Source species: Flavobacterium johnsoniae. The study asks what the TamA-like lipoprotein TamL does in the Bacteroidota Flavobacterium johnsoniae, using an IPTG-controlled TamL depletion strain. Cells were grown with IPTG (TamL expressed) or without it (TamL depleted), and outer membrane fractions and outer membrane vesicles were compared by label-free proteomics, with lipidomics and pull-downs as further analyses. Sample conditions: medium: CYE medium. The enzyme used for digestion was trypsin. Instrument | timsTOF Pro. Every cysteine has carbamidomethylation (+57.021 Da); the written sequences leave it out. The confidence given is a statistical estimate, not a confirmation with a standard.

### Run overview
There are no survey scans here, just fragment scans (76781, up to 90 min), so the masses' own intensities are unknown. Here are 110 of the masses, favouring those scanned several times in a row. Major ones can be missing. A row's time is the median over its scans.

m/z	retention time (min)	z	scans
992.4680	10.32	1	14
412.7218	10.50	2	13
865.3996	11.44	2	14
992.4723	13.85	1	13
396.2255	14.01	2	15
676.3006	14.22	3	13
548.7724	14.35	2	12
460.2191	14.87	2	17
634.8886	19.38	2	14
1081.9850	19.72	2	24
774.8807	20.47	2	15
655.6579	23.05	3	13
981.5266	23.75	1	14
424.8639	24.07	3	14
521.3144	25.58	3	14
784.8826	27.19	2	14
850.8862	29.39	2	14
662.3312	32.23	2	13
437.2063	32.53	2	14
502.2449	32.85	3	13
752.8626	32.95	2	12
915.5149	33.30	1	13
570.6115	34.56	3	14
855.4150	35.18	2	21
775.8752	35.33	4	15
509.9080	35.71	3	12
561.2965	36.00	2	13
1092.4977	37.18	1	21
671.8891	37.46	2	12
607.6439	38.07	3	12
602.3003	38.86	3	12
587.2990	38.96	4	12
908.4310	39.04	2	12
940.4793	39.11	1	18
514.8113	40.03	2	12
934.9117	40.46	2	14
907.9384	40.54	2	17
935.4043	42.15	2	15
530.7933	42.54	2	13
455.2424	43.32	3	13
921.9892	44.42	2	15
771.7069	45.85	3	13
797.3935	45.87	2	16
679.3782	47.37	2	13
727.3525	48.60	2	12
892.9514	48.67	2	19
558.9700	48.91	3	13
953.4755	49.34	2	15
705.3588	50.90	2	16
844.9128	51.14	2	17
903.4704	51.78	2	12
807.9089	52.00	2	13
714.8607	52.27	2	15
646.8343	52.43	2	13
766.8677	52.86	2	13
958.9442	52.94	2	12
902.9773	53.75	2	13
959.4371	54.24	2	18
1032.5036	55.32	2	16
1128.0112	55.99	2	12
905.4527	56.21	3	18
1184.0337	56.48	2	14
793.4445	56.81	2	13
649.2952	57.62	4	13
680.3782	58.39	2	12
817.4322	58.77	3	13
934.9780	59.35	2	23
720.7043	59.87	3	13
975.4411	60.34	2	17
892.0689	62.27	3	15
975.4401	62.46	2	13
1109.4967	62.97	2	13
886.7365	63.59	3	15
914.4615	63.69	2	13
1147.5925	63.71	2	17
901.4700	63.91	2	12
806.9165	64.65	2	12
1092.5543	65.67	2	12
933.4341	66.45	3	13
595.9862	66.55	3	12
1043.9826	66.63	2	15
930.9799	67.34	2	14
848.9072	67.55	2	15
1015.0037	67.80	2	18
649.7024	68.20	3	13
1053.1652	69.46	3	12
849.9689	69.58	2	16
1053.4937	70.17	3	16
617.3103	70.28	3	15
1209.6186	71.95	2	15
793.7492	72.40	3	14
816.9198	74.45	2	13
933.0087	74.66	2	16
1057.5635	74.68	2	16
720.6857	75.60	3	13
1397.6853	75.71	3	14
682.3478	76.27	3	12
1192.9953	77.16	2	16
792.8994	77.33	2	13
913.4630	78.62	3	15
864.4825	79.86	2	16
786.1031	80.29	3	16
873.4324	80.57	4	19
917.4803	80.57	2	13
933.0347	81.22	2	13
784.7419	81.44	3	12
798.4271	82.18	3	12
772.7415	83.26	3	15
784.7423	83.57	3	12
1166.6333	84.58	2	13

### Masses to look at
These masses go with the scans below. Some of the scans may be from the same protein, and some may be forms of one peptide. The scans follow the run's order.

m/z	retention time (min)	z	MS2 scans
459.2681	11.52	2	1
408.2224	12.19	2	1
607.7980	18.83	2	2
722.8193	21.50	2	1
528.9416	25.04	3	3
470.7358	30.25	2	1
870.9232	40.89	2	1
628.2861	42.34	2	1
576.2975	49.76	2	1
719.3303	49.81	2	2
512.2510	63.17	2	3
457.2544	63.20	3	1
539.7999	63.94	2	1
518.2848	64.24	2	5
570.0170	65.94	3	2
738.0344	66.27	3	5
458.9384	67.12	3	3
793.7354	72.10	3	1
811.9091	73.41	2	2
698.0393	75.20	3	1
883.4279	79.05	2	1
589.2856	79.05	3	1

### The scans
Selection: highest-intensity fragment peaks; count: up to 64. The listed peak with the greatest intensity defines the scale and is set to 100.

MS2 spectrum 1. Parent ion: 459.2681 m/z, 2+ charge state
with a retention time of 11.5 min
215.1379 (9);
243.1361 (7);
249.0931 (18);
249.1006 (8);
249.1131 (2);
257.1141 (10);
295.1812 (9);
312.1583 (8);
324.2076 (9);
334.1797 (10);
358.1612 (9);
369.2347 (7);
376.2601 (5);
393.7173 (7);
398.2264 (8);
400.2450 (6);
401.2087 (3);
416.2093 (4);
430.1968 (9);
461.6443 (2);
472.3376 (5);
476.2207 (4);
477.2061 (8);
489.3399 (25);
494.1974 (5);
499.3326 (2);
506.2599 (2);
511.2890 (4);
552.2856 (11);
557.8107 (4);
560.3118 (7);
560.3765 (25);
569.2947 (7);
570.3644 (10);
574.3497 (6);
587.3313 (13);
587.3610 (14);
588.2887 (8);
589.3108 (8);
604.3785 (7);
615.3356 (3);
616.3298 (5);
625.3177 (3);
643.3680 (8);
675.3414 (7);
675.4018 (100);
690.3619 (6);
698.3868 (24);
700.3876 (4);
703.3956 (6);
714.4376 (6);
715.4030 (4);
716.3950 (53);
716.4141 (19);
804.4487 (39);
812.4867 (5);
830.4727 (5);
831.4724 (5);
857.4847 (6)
Marked peaks: no assignments
Top candidate: no peptide assigned

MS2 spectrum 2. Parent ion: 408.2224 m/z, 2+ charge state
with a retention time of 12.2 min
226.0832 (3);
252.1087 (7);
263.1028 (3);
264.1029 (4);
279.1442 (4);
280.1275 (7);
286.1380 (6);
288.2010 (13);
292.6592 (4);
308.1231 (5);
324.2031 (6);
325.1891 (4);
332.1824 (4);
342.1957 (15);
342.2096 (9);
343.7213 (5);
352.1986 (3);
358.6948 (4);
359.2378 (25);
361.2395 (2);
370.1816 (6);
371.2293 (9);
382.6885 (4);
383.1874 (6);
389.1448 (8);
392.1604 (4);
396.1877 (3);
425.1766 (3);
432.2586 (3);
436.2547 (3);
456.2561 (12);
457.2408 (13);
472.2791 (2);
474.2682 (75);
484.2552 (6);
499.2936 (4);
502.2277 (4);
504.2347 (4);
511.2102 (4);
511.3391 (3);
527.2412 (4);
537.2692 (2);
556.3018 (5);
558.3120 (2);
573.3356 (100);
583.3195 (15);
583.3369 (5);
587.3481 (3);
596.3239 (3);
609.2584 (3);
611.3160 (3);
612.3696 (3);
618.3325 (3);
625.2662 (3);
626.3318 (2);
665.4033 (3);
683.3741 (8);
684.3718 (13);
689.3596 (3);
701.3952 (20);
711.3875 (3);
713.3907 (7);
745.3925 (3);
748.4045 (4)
Marked peaks:
226.08  b2-NH3
286.14  VDA internal
288.20  y2
342.20  y6-H2O++
342.21  y3-NH3
359.24  y3
456.26  y4-H2O
457.24  y4-NH3
474.27  y4
511.21  b5-NH3
556.30  y5-NH3
573.34  y5
683.37  y6-H2O
684.37  y6-NH3
701.40  y6
Top candidate: NQVDAIR (very high)
Source protein: DNA helicase RecQ (Fjoh_0281, A5FNA4)

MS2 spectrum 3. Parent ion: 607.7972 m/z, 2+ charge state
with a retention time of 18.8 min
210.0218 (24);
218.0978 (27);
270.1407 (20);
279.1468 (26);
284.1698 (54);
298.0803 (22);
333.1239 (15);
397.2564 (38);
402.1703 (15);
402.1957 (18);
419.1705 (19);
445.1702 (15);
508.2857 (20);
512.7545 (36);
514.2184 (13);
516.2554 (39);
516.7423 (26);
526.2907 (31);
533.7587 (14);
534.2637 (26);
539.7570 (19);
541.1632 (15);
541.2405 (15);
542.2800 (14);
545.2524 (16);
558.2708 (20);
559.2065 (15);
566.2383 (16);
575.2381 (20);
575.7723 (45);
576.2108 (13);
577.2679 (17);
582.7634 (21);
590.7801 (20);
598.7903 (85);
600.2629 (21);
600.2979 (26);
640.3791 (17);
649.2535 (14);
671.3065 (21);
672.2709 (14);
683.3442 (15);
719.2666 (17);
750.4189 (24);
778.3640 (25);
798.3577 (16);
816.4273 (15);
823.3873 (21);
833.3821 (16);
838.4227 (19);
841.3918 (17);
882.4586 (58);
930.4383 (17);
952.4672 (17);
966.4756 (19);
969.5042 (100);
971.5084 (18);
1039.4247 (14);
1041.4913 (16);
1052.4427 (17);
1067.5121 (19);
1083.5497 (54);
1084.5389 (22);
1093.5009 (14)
Marked peaks:
218.10  a2
284.17  y2
333.12  b3
397.26  y3
445.17  NSNE internal
508.29  y4-H2O
526.29  y4
533.76  y9-NH3++
542.28  y9++
576.21  b5
598.79  precursor-H2O++
672.27  b6-NH3
750.42  y6-H2O
882.46  y7
952.47  y8-NH3
969.50  y8
1083.55  y9
Top candidate: MNSNEIEIHK (very high)
Source protein: DNA helicase RecQ (Fjoh_0281, A5FNA4)

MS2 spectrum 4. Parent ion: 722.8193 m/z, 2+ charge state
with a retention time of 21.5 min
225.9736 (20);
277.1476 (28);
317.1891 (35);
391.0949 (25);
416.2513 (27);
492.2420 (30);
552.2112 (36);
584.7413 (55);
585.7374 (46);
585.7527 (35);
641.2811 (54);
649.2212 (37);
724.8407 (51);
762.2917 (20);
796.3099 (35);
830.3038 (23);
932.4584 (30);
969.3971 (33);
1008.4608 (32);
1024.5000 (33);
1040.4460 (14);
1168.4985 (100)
Marked peaks: no assignments
Top candidate: unknown

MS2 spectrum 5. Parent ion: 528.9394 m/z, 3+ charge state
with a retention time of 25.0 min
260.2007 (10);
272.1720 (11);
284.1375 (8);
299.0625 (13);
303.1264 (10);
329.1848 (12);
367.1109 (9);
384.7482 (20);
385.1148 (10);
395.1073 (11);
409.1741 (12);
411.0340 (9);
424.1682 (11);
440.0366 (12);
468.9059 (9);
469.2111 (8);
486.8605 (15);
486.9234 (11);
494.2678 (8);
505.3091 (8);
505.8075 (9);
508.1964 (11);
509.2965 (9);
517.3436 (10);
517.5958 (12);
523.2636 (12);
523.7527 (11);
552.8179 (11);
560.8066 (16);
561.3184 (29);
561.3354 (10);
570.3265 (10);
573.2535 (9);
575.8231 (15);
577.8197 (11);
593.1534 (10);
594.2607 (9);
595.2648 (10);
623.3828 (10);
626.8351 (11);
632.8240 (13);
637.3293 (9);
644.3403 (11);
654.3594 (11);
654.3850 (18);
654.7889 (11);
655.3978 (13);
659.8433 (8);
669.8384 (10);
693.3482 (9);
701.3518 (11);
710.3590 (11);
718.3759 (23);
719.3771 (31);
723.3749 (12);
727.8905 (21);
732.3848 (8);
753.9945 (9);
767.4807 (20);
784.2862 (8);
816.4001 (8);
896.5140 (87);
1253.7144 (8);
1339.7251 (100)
Compared with scan 3, the neutral mass is about 370.22 Da heavier. Shifted by that mass: scan 3's y2 to 654.39 (y5 here), y3 to 767.48 (y6 here), y4 to 896.51 (y7 here), y8 to 1339.73 (y11 here).
Marked peaks:
260.20  y2
505.31  y8++
505.81  y8++ M+1
517.34  y4
523.26  precursor-NH3+++
561.32  y9-NH3++
654.39  y5
654.79  b11-NH3++
718.38  y12-H2O++
767.48  y6
896.51  y7
1339.73  y11
Top candidate: MNSNEIEIHKELK (very high)
Source protein: DNA helicase RecQ (Fjoh_0281, A5FNA4)

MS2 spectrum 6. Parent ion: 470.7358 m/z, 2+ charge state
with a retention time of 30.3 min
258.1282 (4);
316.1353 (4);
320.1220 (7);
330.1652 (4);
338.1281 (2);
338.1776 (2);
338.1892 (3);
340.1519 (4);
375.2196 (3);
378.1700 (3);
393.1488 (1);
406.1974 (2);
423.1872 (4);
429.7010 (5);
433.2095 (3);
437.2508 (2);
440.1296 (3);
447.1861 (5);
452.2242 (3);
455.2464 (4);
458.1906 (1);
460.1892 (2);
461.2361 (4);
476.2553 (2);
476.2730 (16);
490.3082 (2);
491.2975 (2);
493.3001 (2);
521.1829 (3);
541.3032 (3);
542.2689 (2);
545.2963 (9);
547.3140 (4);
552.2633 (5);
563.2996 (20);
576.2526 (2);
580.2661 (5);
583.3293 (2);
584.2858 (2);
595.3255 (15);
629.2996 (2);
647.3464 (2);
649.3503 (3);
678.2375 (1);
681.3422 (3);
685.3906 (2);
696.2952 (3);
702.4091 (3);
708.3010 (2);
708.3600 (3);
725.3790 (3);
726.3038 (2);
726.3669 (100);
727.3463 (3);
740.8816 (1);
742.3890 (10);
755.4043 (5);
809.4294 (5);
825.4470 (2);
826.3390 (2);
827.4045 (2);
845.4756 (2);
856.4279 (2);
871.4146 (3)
Marked peaks:
330.17  SLE internal
378.17  b3
447.19  b4-H2O
476.27  y4
545.30  y5-H2O
563.30  y5
708.36  y6-H2O
726.37  y6
825.45  y7
Top candidate: DVYSSLEK (very high)
Source protein: Mannose-1-phosphate guanylyltransferase (GDP) (Fjoh_0355, A5FN33)

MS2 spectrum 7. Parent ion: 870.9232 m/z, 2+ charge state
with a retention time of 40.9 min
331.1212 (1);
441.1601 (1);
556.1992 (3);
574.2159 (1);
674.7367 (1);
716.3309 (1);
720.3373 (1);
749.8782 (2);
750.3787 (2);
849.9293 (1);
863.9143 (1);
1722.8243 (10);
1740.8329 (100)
Marked peaks:
331.12  b3
556.20  b5-H2O
574.22  b5
1740.83  precursor
Top candidate: ENSQDVKDVYSSLEK (low)
Source protein: Mannose-1-phosphate guanylyltransferase (GDP) (Fjoh_0355, A5FN33), if the peptide is right

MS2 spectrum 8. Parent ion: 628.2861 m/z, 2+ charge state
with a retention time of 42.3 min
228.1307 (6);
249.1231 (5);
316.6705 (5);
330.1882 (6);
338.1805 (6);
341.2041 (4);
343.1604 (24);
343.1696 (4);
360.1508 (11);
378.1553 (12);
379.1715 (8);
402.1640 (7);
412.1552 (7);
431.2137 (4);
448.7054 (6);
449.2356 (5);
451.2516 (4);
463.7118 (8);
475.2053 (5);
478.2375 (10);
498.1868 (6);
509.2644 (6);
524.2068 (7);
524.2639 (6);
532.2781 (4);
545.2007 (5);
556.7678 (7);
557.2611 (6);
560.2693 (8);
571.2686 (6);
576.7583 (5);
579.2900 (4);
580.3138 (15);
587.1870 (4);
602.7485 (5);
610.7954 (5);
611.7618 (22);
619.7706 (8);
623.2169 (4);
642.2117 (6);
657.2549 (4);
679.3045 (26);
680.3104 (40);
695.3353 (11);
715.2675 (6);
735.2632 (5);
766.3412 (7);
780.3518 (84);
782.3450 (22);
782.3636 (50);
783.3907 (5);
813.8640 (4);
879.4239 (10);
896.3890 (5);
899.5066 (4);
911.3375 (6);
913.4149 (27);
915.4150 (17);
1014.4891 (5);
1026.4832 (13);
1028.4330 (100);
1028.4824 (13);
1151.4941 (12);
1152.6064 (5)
Marked peaks:
228.13  b2
343.16  b3
402.16  DANT internal
509.26  y4
571.27  y10++
580.31  y5
619.77  precursor-NH3++
695.34  y6
782.36  y7
896.39  y8-NH3
913.41  y8
1028.43  y9
Top candidate: NLDMSDANTFK (very high)
Source protein: DNA helicase RecQ (Fjoh_0281, A5FNA4)
Likely also present: ETFVTPEDYR, charge 2, m/z 628.79; its peaks: y2 338.18, y5 679.30, y6 780.35, y7 879.42, y8 1026.48

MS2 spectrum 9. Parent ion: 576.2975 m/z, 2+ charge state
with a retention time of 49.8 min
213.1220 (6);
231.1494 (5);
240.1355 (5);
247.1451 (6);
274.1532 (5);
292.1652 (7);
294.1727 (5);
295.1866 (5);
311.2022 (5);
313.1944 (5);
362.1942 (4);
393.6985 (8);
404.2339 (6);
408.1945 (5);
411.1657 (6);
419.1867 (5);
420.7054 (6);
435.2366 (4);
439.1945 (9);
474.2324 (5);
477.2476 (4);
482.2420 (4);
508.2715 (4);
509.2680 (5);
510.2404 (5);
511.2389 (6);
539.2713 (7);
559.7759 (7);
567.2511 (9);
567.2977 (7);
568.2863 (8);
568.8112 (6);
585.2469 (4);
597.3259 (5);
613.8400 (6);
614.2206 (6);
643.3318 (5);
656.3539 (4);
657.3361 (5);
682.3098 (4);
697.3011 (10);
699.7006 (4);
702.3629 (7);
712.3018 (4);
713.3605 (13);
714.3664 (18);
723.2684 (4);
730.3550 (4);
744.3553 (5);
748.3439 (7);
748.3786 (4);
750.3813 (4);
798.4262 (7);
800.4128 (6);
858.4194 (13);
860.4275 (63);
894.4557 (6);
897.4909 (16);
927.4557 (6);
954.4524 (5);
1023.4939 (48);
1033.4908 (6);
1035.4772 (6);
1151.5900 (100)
Marked peaks:
274.15  b2-H2O
292.17  b2
420.71  b7-H2O++
439.19  FGFS internal
509.27  y4
567.30  precursor-H2O++
702.36  a6
713.36  y6
730.36  b6
858.42  b7
860.43  y7
1023.49  y8
1151.59  precursor
Top candidate: KYFGFSQFK (very high)
Source protein: DNA helicase RecQ (Fjoh_0281, A5FNA4)

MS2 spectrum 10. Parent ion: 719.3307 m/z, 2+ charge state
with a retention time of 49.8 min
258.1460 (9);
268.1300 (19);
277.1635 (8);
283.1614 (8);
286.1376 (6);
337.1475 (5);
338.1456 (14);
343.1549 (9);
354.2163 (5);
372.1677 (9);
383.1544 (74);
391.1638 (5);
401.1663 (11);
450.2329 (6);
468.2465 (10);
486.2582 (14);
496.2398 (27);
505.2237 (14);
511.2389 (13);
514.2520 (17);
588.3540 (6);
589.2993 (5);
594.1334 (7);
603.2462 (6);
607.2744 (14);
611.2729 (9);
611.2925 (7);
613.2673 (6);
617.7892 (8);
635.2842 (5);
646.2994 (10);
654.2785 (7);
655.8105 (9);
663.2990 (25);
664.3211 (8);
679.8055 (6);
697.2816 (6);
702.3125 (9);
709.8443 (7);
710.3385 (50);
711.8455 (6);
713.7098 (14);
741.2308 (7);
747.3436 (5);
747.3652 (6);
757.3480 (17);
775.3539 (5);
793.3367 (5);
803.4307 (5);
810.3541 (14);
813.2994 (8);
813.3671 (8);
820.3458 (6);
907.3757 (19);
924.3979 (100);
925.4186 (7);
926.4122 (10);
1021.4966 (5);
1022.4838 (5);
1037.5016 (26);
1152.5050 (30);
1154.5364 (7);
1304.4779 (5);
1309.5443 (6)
Marked peaks:
258.15  a3
268.13  b3-H2O
286.14  b3
383.15  b4-H2O
401.17  b4
496.24  b5-H2O
505.22  y4
514.25  b5
611.27  b6-NH3
617.79  y11-NH3++
646.30  y12-NH3++
663.30  y6
747.37  a7
757.35  b7-H2O
775.35  b7
793.34  y7-NH3
810.35  y7
907.38  y8-NH3
924.40  y8
1037.50  y9
1152.51  y10
Top candidate: EGVDINFGTNDEK (very high)
Source protein: 4-hydroxythreonine-4-phosphate dehydrogenase (Fjoh_0649, A5FM92)

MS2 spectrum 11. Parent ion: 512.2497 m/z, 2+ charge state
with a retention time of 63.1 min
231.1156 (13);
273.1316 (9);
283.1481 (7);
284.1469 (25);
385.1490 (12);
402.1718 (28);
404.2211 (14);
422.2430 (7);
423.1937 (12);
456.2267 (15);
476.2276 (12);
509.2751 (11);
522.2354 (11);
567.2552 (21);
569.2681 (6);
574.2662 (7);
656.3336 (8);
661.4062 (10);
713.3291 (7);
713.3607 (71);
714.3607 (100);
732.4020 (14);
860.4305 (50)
Compared with scan 9, the neutral mass is about 128.10 Da lighter. Recurring here: scan 9's y4, y6 and y7.
Marked peaks:
283.15  a2
422.24  y3
509.28  y4
656.33  y5
713.36  y6
860.43  y7
Top candidate: YFGFSQFK (very high)
Source protein: DNA helicase RecQ (Fjoh_0281, A5FNA4)

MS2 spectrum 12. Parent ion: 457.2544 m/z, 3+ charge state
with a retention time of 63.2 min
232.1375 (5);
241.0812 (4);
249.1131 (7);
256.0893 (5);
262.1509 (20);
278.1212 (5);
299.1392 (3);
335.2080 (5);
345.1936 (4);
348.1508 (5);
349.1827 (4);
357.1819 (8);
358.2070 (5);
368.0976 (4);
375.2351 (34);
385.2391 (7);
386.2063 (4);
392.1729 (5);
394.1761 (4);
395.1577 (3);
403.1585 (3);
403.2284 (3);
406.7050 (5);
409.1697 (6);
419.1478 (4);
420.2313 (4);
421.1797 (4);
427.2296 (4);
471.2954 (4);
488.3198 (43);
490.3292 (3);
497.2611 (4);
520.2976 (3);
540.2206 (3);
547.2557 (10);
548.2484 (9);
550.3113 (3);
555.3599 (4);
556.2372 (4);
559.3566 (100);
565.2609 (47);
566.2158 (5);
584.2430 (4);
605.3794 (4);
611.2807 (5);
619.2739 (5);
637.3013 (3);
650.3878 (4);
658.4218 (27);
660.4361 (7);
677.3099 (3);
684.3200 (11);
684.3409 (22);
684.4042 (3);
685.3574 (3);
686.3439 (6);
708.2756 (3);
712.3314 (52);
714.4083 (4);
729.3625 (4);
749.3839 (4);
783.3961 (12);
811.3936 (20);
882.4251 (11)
Marked peaks:
262.15  y2
348.15  b6-NH3++
349.18  b3
358.21  y3-NH3
375.24  y3
471.30  y4-NH3
488.32  y4
547.26  b5-H2O
559.36  y5
565.26  b5
658.42  y6
712.33  b6
811.39  b7
882.43  b8
Top candidate: KYGSEFVALISR (very high)
Source protein: DNA helicase RecQ (Fjoh_0281, A5FNA4)

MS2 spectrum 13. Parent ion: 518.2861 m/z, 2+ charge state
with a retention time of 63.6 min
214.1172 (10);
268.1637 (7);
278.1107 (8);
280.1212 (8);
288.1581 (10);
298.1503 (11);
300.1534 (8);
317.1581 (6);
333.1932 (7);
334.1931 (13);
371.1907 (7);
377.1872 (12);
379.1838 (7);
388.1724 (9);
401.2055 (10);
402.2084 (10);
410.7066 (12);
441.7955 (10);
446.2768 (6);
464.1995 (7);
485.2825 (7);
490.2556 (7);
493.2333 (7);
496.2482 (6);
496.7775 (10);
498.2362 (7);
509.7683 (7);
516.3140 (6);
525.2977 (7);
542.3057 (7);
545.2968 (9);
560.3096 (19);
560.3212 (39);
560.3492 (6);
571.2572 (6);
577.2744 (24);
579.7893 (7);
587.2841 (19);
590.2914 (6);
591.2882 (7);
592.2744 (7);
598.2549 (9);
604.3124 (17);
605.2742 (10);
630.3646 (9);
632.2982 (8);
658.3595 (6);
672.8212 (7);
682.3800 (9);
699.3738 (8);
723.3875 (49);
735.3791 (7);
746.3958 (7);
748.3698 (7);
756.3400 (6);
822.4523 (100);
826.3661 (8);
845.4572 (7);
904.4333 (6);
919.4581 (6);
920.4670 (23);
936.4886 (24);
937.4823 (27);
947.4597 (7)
Marked peaks:
214.12  b2
333.19  y2
446.28  y3
509.77  precursor-NH3++
542.31  y4-H2O
560.32  y4
577.27  YNLW internal
590.29  b5
723.39  y5
822.45  y6
919.46  y7-NH3
936.49  y7
Top candidate: VNVYNLWK (very high)
Source protein: 4-hydroxythreonine-4-phosphate dehydrogenase (Fjoh_0649, A5FM92)

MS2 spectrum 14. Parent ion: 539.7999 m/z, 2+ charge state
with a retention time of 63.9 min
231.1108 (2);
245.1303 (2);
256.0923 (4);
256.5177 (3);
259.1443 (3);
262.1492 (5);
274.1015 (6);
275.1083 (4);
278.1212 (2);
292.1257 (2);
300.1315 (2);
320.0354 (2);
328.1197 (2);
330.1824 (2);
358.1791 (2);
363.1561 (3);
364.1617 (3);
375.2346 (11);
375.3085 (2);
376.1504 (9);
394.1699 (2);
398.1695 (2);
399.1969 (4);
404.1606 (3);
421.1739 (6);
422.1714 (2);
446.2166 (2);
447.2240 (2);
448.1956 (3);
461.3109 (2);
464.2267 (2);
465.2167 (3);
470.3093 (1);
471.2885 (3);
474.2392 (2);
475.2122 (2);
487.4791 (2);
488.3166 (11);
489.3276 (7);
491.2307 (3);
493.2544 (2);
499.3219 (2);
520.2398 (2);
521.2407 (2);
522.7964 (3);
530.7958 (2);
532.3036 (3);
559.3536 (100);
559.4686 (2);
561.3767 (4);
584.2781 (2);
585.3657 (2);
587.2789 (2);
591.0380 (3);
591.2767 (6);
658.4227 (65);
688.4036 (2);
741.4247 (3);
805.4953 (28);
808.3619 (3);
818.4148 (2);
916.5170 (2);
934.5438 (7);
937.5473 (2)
Compared with scan 12, this peptide measures about 291.16 Da lighter. The peaks in common include that scan's y2, y3, y4, y5 and y6. Moved by the same mass: scan 12's b5 to 274.10 (b3 here), b6 to 421.17 (b4 here), b7 to 520.24 (b5 here), b8 to 591.28 (b6 here).
Marked peaks:
256.09  b3-H2O
262.15  y2
274.10  b3
375.23  y3
421.17  b4
447.22  EFVA internal
470.31  y4-H2O
471.29  y4-NH3
488.32  y4
520.24  b5
530.80  precursor-H2O++
559.35  y5
591.28  b6
658.42  y6
805.50  y7
916.52  y8-H2O
934.54  y8
Top candidate: GSEFVALISR (very high)
Source protein: DNA helicase RecQ (Fjoh_0281, A5FNA4)

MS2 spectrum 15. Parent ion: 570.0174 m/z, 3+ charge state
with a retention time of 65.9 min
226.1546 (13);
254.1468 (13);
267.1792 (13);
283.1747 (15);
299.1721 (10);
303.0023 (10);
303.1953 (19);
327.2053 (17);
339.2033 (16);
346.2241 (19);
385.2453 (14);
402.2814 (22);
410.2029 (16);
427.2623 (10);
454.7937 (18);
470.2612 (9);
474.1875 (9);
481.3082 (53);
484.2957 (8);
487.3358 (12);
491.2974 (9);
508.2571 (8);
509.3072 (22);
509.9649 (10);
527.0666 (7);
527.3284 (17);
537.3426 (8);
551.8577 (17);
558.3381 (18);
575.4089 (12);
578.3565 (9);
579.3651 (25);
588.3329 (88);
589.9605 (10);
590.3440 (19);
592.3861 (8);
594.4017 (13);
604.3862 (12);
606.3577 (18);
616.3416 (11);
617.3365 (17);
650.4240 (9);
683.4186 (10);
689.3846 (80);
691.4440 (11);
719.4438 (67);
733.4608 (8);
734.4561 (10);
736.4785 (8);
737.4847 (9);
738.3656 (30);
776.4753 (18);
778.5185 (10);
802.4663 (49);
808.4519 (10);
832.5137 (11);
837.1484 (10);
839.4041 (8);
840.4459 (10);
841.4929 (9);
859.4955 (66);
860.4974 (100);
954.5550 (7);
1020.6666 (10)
Marked peaks:
226.15  y2-H2O
299.17  b3
303.20  b6-H2O++
327.21  y3-H2O
385.25  IGLT internal
427.26  b4
509.31  b5-NH3
527.33  y16+++
551.86  b11-H2O++
588.33  y6
606.36  b6-NH3
689.38  y7
719.44  b7-NH3
736.48  b7
802.47  y8
832.51  b8-NH3
841.49  y9-H2O
859.50  y9
954.56  y10-H2O
Top candidate: QLGKVPIIGLTATATPK (high)
Source protein: DNA helicase RecQ (Fjoh_0281, A5FNA4)

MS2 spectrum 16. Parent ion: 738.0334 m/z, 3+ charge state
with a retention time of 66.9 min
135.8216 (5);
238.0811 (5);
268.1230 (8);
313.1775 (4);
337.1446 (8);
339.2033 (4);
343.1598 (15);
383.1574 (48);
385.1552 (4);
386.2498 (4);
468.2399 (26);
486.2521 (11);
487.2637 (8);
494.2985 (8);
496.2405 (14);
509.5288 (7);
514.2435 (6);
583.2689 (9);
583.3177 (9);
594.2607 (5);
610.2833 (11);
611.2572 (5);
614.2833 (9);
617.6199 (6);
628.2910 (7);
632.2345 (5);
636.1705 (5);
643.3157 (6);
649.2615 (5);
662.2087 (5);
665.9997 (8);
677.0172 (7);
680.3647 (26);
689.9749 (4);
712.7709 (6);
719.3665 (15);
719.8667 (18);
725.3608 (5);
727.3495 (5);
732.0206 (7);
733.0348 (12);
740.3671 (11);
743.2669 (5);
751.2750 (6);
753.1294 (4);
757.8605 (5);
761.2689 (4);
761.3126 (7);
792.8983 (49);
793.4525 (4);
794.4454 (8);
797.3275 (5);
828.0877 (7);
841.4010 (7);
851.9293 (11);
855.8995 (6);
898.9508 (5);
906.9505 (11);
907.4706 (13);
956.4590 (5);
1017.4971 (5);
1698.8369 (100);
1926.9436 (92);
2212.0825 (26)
Compared with scan 10, the neutral mass is about 774.43 Da heavier. Shared peaks include scan 10's b5. Moved by the same mass: that scan's y8 to 1698.84 (y15 here), y10 to 1926.94 (y17 here).
Marked peaks:
343.16  DIN internal
383.16  b4-H2O
494.30  y4
496.24  b5-H2O
514.24  b5
583.32  y10++
610.28  b6-H2O
611.26  b6-NH3
628.29  b6
680.36  y6
719.37  y13++
719.87  y13++ M+1
732.02  precursor-H2O+++
757.86  b14-H2O++
792.90  y14++
793.45  y7
841.40  y15-NH3++
1698.84  y15
1926.94  y17
2212.08  precursor
Top candidate: EGVDINFGTNDEKIGEYAIK (high)
Source protein: 4-hydroxythreonine-4-phosphate dehydrogenase (Fjoh_0649, A5FM92)

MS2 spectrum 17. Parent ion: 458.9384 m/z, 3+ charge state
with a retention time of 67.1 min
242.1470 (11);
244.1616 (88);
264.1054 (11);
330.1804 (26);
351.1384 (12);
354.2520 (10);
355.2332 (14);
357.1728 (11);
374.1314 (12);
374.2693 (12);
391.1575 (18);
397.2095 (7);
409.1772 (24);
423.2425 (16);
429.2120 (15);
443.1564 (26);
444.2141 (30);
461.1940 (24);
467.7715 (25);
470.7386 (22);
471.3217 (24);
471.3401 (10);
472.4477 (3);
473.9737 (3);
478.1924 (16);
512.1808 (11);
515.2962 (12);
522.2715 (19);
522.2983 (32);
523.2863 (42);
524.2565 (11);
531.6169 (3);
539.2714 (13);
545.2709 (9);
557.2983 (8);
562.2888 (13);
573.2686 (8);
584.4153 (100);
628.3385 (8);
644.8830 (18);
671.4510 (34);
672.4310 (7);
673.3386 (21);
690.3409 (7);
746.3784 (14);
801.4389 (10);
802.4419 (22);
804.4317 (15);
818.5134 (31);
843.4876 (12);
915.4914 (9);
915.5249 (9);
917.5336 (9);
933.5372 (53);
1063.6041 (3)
Marked peaks:
244.16  y2
354.25  y3-H2O
355.23  y3-NH3
471.32  y4
478.19  QDFS internal
522.30  y9-H2O++
557.30  b5
584.42  y5
671.45  y6
818.51  y7
915.52  y8-H2O
933.54  y8
Top candidate: SLIQDFSIVKPK (very high)
Source protein: 4-hydroxythreonine-4-phosphate dehydrogenase (Fjoh_0649, A5FM92)

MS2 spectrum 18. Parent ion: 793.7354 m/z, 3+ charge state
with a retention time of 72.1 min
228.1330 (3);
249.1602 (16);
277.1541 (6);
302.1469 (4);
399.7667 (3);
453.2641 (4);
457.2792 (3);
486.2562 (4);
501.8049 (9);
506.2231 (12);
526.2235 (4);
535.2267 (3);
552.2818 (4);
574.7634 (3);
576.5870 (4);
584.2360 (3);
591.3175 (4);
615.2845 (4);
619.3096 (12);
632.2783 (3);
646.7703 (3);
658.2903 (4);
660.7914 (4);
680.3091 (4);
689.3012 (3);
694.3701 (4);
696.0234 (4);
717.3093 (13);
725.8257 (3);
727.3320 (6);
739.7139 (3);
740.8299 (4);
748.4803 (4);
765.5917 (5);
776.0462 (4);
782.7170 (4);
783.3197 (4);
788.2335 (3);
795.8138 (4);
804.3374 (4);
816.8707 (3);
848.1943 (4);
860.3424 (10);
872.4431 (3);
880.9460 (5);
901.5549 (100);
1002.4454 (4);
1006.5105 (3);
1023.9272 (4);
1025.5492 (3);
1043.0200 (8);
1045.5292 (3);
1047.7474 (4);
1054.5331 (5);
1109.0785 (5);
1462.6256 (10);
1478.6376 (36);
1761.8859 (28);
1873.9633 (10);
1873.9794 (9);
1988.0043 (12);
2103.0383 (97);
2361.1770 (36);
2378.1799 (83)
Marked peaks:
228.13  NI internal
249.16  a2
277.15  b2
501.80  y9++
506.22  b4
574.76  b9++
591.32  a5
619.31  b5
632.28  b10++
660.79  b11++
689.30  b12++
816.87  b15++
872.44  y16-NH3++
880.95  y16++
901.55  y8
1002.45  b8-NH3
1043.02  y19-H2O++
1478.64  b13
1873.96  y17
1988.00  y18
2103.04  y19
Top candidate: YIDNIEDREDGGTPGFLQVIK (very high)
Source protein: Aminotransferase, class V (Fjoh_2795, A5FG50)

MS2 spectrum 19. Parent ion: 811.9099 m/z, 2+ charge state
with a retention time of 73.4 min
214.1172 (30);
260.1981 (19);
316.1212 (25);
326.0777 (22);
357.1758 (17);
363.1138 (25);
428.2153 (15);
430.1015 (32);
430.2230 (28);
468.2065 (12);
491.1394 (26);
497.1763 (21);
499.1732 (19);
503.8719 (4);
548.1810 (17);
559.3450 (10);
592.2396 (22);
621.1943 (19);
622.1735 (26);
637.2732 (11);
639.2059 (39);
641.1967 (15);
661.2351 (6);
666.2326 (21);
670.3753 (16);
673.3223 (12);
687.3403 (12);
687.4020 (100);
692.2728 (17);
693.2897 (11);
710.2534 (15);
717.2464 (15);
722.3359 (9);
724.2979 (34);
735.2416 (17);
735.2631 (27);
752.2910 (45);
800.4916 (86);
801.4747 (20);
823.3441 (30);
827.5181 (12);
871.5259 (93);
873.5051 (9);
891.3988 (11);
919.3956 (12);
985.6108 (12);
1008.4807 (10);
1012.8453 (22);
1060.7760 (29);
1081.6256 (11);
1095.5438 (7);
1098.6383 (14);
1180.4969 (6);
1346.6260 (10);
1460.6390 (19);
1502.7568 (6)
Marked peaks:
260.20  y2
357.18  IQD internal
428.22  AIQD internal
559.35  y5
621.19  b5-H2O
622.17  b5-NH3
639.21  b5
670.38  y6-NH3
687.40  y6
724.30  a6
735.26  b6-NH3
752.29  b6
800.49  y7
823.34  b7
871.53  y8
919.40  b8-NH3
1081.63  y10-NH3
1098.64  y10
Top candidate: MDDYNIAIQDAILK (very high)
Source protein: Mannose-1-phosphate guanylyltransferase (GDP) (Fjoh_0355, A5FN33)

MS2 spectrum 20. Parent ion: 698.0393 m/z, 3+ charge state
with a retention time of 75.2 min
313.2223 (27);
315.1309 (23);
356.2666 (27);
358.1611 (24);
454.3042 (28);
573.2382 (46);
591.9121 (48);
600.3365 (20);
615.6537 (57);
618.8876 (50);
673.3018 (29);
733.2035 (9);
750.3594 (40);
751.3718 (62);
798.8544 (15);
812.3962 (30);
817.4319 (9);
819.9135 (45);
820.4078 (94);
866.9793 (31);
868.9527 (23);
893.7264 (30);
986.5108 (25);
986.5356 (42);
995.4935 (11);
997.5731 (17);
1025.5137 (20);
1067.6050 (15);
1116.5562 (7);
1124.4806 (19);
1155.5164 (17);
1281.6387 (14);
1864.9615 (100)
Marked peaks:
358.16  LDE internal
454.30  b5
750.36  y6
819.91  y13++
1025.51  y8
1067.61  b10
1281.64  y10
1864.96  y15
Top candidate: AGVLLDELKQFQPDVYEK (high)
Source protein: Mannose-1-phosphate guanylyltransferase (GDP) (Fjoh_0355, A5FN33)

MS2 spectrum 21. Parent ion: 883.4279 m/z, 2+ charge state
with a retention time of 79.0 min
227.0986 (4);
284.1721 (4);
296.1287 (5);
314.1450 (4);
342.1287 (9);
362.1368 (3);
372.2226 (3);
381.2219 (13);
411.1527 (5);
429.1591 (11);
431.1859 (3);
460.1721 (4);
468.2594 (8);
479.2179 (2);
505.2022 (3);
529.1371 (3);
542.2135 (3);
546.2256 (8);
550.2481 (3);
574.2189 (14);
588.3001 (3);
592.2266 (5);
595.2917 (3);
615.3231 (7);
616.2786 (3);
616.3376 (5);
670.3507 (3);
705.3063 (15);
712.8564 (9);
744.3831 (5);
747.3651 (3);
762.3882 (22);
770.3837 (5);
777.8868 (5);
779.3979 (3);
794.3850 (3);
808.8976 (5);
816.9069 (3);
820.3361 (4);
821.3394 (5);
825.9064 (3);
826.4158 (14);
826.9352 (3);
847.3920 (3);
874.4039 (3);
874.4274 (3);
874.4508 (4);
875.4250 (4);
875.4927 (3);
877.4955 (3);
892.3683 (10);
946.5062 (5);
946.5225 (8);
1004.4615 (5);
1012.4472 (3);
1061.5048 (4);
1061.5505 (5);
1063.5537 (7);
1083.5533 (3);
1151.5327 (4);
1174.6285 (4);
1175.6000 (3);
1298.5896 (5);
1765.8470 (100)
Marked peaks:
284.17  y2
342.13  b3
381.22  y3
411.15  b4-H2O
429.16  b4
468.26  y4
574.22  b5-H2O
592.23  b5
615.32  y5
705.31  b6
712.86  y12++
744.38  y6-H2O
762.39  y6
816.91  y14-H2O++
820.34  b7
825.91  y14++
874.43  precursor-H2O++
875.49  y7
946.52  y8
1004.46  b9
1061.55  y9
1151.53  b10
1174.63  y10
1298.59  b11
1765.85  precursor
Top candidate: DPESYLDAIFFSPHK (very high)
Source protein: Aminotransferase, class V (Fjoh_2795, A5FG50)

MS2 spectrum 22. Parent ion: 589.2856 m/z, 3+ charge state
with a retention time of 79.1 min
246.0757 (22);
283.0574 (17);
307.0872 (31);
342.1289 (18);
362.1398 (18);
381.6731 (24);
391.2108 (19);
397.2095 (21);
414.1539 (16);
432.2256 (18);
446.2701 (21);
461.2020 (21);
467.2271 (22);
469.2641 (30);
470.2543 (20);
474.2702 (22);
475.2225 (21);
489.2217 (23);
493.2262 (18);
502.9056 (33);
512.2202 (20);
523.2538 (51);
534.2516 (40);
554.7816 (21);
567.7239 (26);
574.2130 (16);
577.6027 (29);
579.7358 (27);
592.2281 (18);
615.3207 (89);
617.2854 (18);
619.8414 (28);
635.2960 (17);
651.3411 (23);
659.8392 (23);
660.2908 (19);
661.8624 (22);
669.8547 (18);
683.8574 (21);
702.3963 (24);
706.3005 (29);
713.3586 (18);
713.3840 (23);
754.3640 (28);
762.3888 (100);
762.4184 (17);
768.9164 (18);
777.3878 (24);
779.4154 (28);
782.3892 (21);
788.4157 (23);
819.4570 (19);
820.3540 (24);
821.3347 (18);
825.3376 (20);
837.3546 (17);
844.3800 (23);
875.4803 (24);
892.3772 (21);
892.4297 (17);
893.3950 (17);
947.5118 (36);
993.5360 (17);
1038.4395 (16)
Same neutral mass as scan 21, in a different charge state and at about the same time. Shared peaks include scan 21's b3, b5, y5, y6 and y7.
Marked peaks:
342.13  b3
574.21  b5-H2O
592.23  b5
615.32  y5
762.39  y6
777.39  y13++
875.48  y7
Top candidate: DPESYLDAIFFSPHK (high)
Source protein: Aminotransferase, class V (Fjoh_2795, A5FG50)

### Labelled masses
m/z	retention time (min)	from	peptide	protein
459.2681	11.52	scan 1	unlabelled	-
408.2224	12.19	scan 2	NQVDAIR	DNA helicase RecQ (A5FNA4)
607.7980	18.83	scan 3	MNSNEIEIHK	DNA helicase RecQ (A5FNA4)
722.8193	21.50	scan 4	unlabelled	-
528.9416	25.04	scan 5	MNSNEIEIHKELK	DNA helicase RecQ (A5FNA4)
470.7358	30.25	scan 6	DVYSSLEK	Mannose-1-phosphate guanylyltransferase (GDP) (A5FN33)
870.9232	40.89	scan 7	ENSQDVKDVYSSLEK (uncertain)	Mannose-1-phosphate guanylyltransferase (GDP) (A5FN33), if the peptide is right
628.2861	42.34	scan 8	NLDMSDANTFK	DNA helicase RecQ (A5FNA4)
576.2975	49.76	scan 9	KYFGFSQFK	DNA helicase RecQ (A5FNA4)
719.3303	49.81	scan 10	EGVDINFGTNDEK	4-hydroxythreonine-4-phosphate dehydrogenase (A5FM92)
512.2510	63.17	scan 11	YFGFSQFK	DNA helicase RecQ (A5FNA4)
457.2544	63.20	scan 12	KYGSEFVALISR	DNA helicase RecQ (A5FNA4)
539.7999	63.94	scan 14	GSEFVALISR	DNA helicase RecQ (A5FNA4)
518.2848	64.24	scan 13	VNVYNLWK	4-hydroxythreonine-4-phosphate dehydrogenase (A5FM92)
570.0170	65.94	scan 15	QLGKVPIIGLTATATPK	DNA helicase RecQ (A5FNA4)
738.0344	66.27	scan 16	EGVDINFGTNDEKIGEYAIK	4-hydroxythreonine-4-phosphate dehydrogenase (A5FM92)
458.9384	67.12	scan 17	SLIQDFSIVKPK	4-hydroxythreonine-4-phosphate dehydrogenase (A5FM92)
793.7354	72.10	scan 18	YIDNIEDREDGGTPGFLQVIK	Aminotransferase, class V (A5FG50)
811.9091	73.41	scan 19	MDDYNIAIQDAILK	Mannose-1-phosphate guanylyltransferase (GDP) (A5FN33)
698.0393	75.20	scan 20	AGVLLDELKQFQPDVYEK	Mannose-1-phosphate guanylyltransferase (GDP) (A5FN33)
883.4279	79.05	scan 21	DPESYLDAIFFSPHK	Aminotransferase, class V (A5FG50)
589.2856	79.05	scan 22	DPESYLDAIFFSPHK	Aminotransferase, class V (A5FG50)

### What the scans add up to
- Scans 2, 3, 5, 8, 9, 11, 12, 14 and 15: 9 peptides of DNA helicase RecQ (Fjoh_0281, A5FNA4). These scans cover residues 1-22, 75-81, 169-185, 193-203 and 595-606 of its 731 residues.
- Scans 6, 19 and 20: 3 peptides of Mannose-1-phosphate guanylyltransferase (GDP) (Fjoh_0355, A5FN33). These scans cover residues 119-132, 194-211 and 321-328 of its 335 residues. Scan 7 may belong here too.
- Scans 10, 13, 16 and 17: 4 peptides of 4-hydroxythreonine-4-phosphate dehydrogenase (Fjoh_0649, A5FM92). These scans cover residues 76-103 and 194-205 of its 349 residues.
- Scans 18, 21 and 22: 2 peptides of Aminotransferase, class V (Fjoh_2795, A5FG50). These scans cover residues 241-255 and 297-317 of its 495 residues.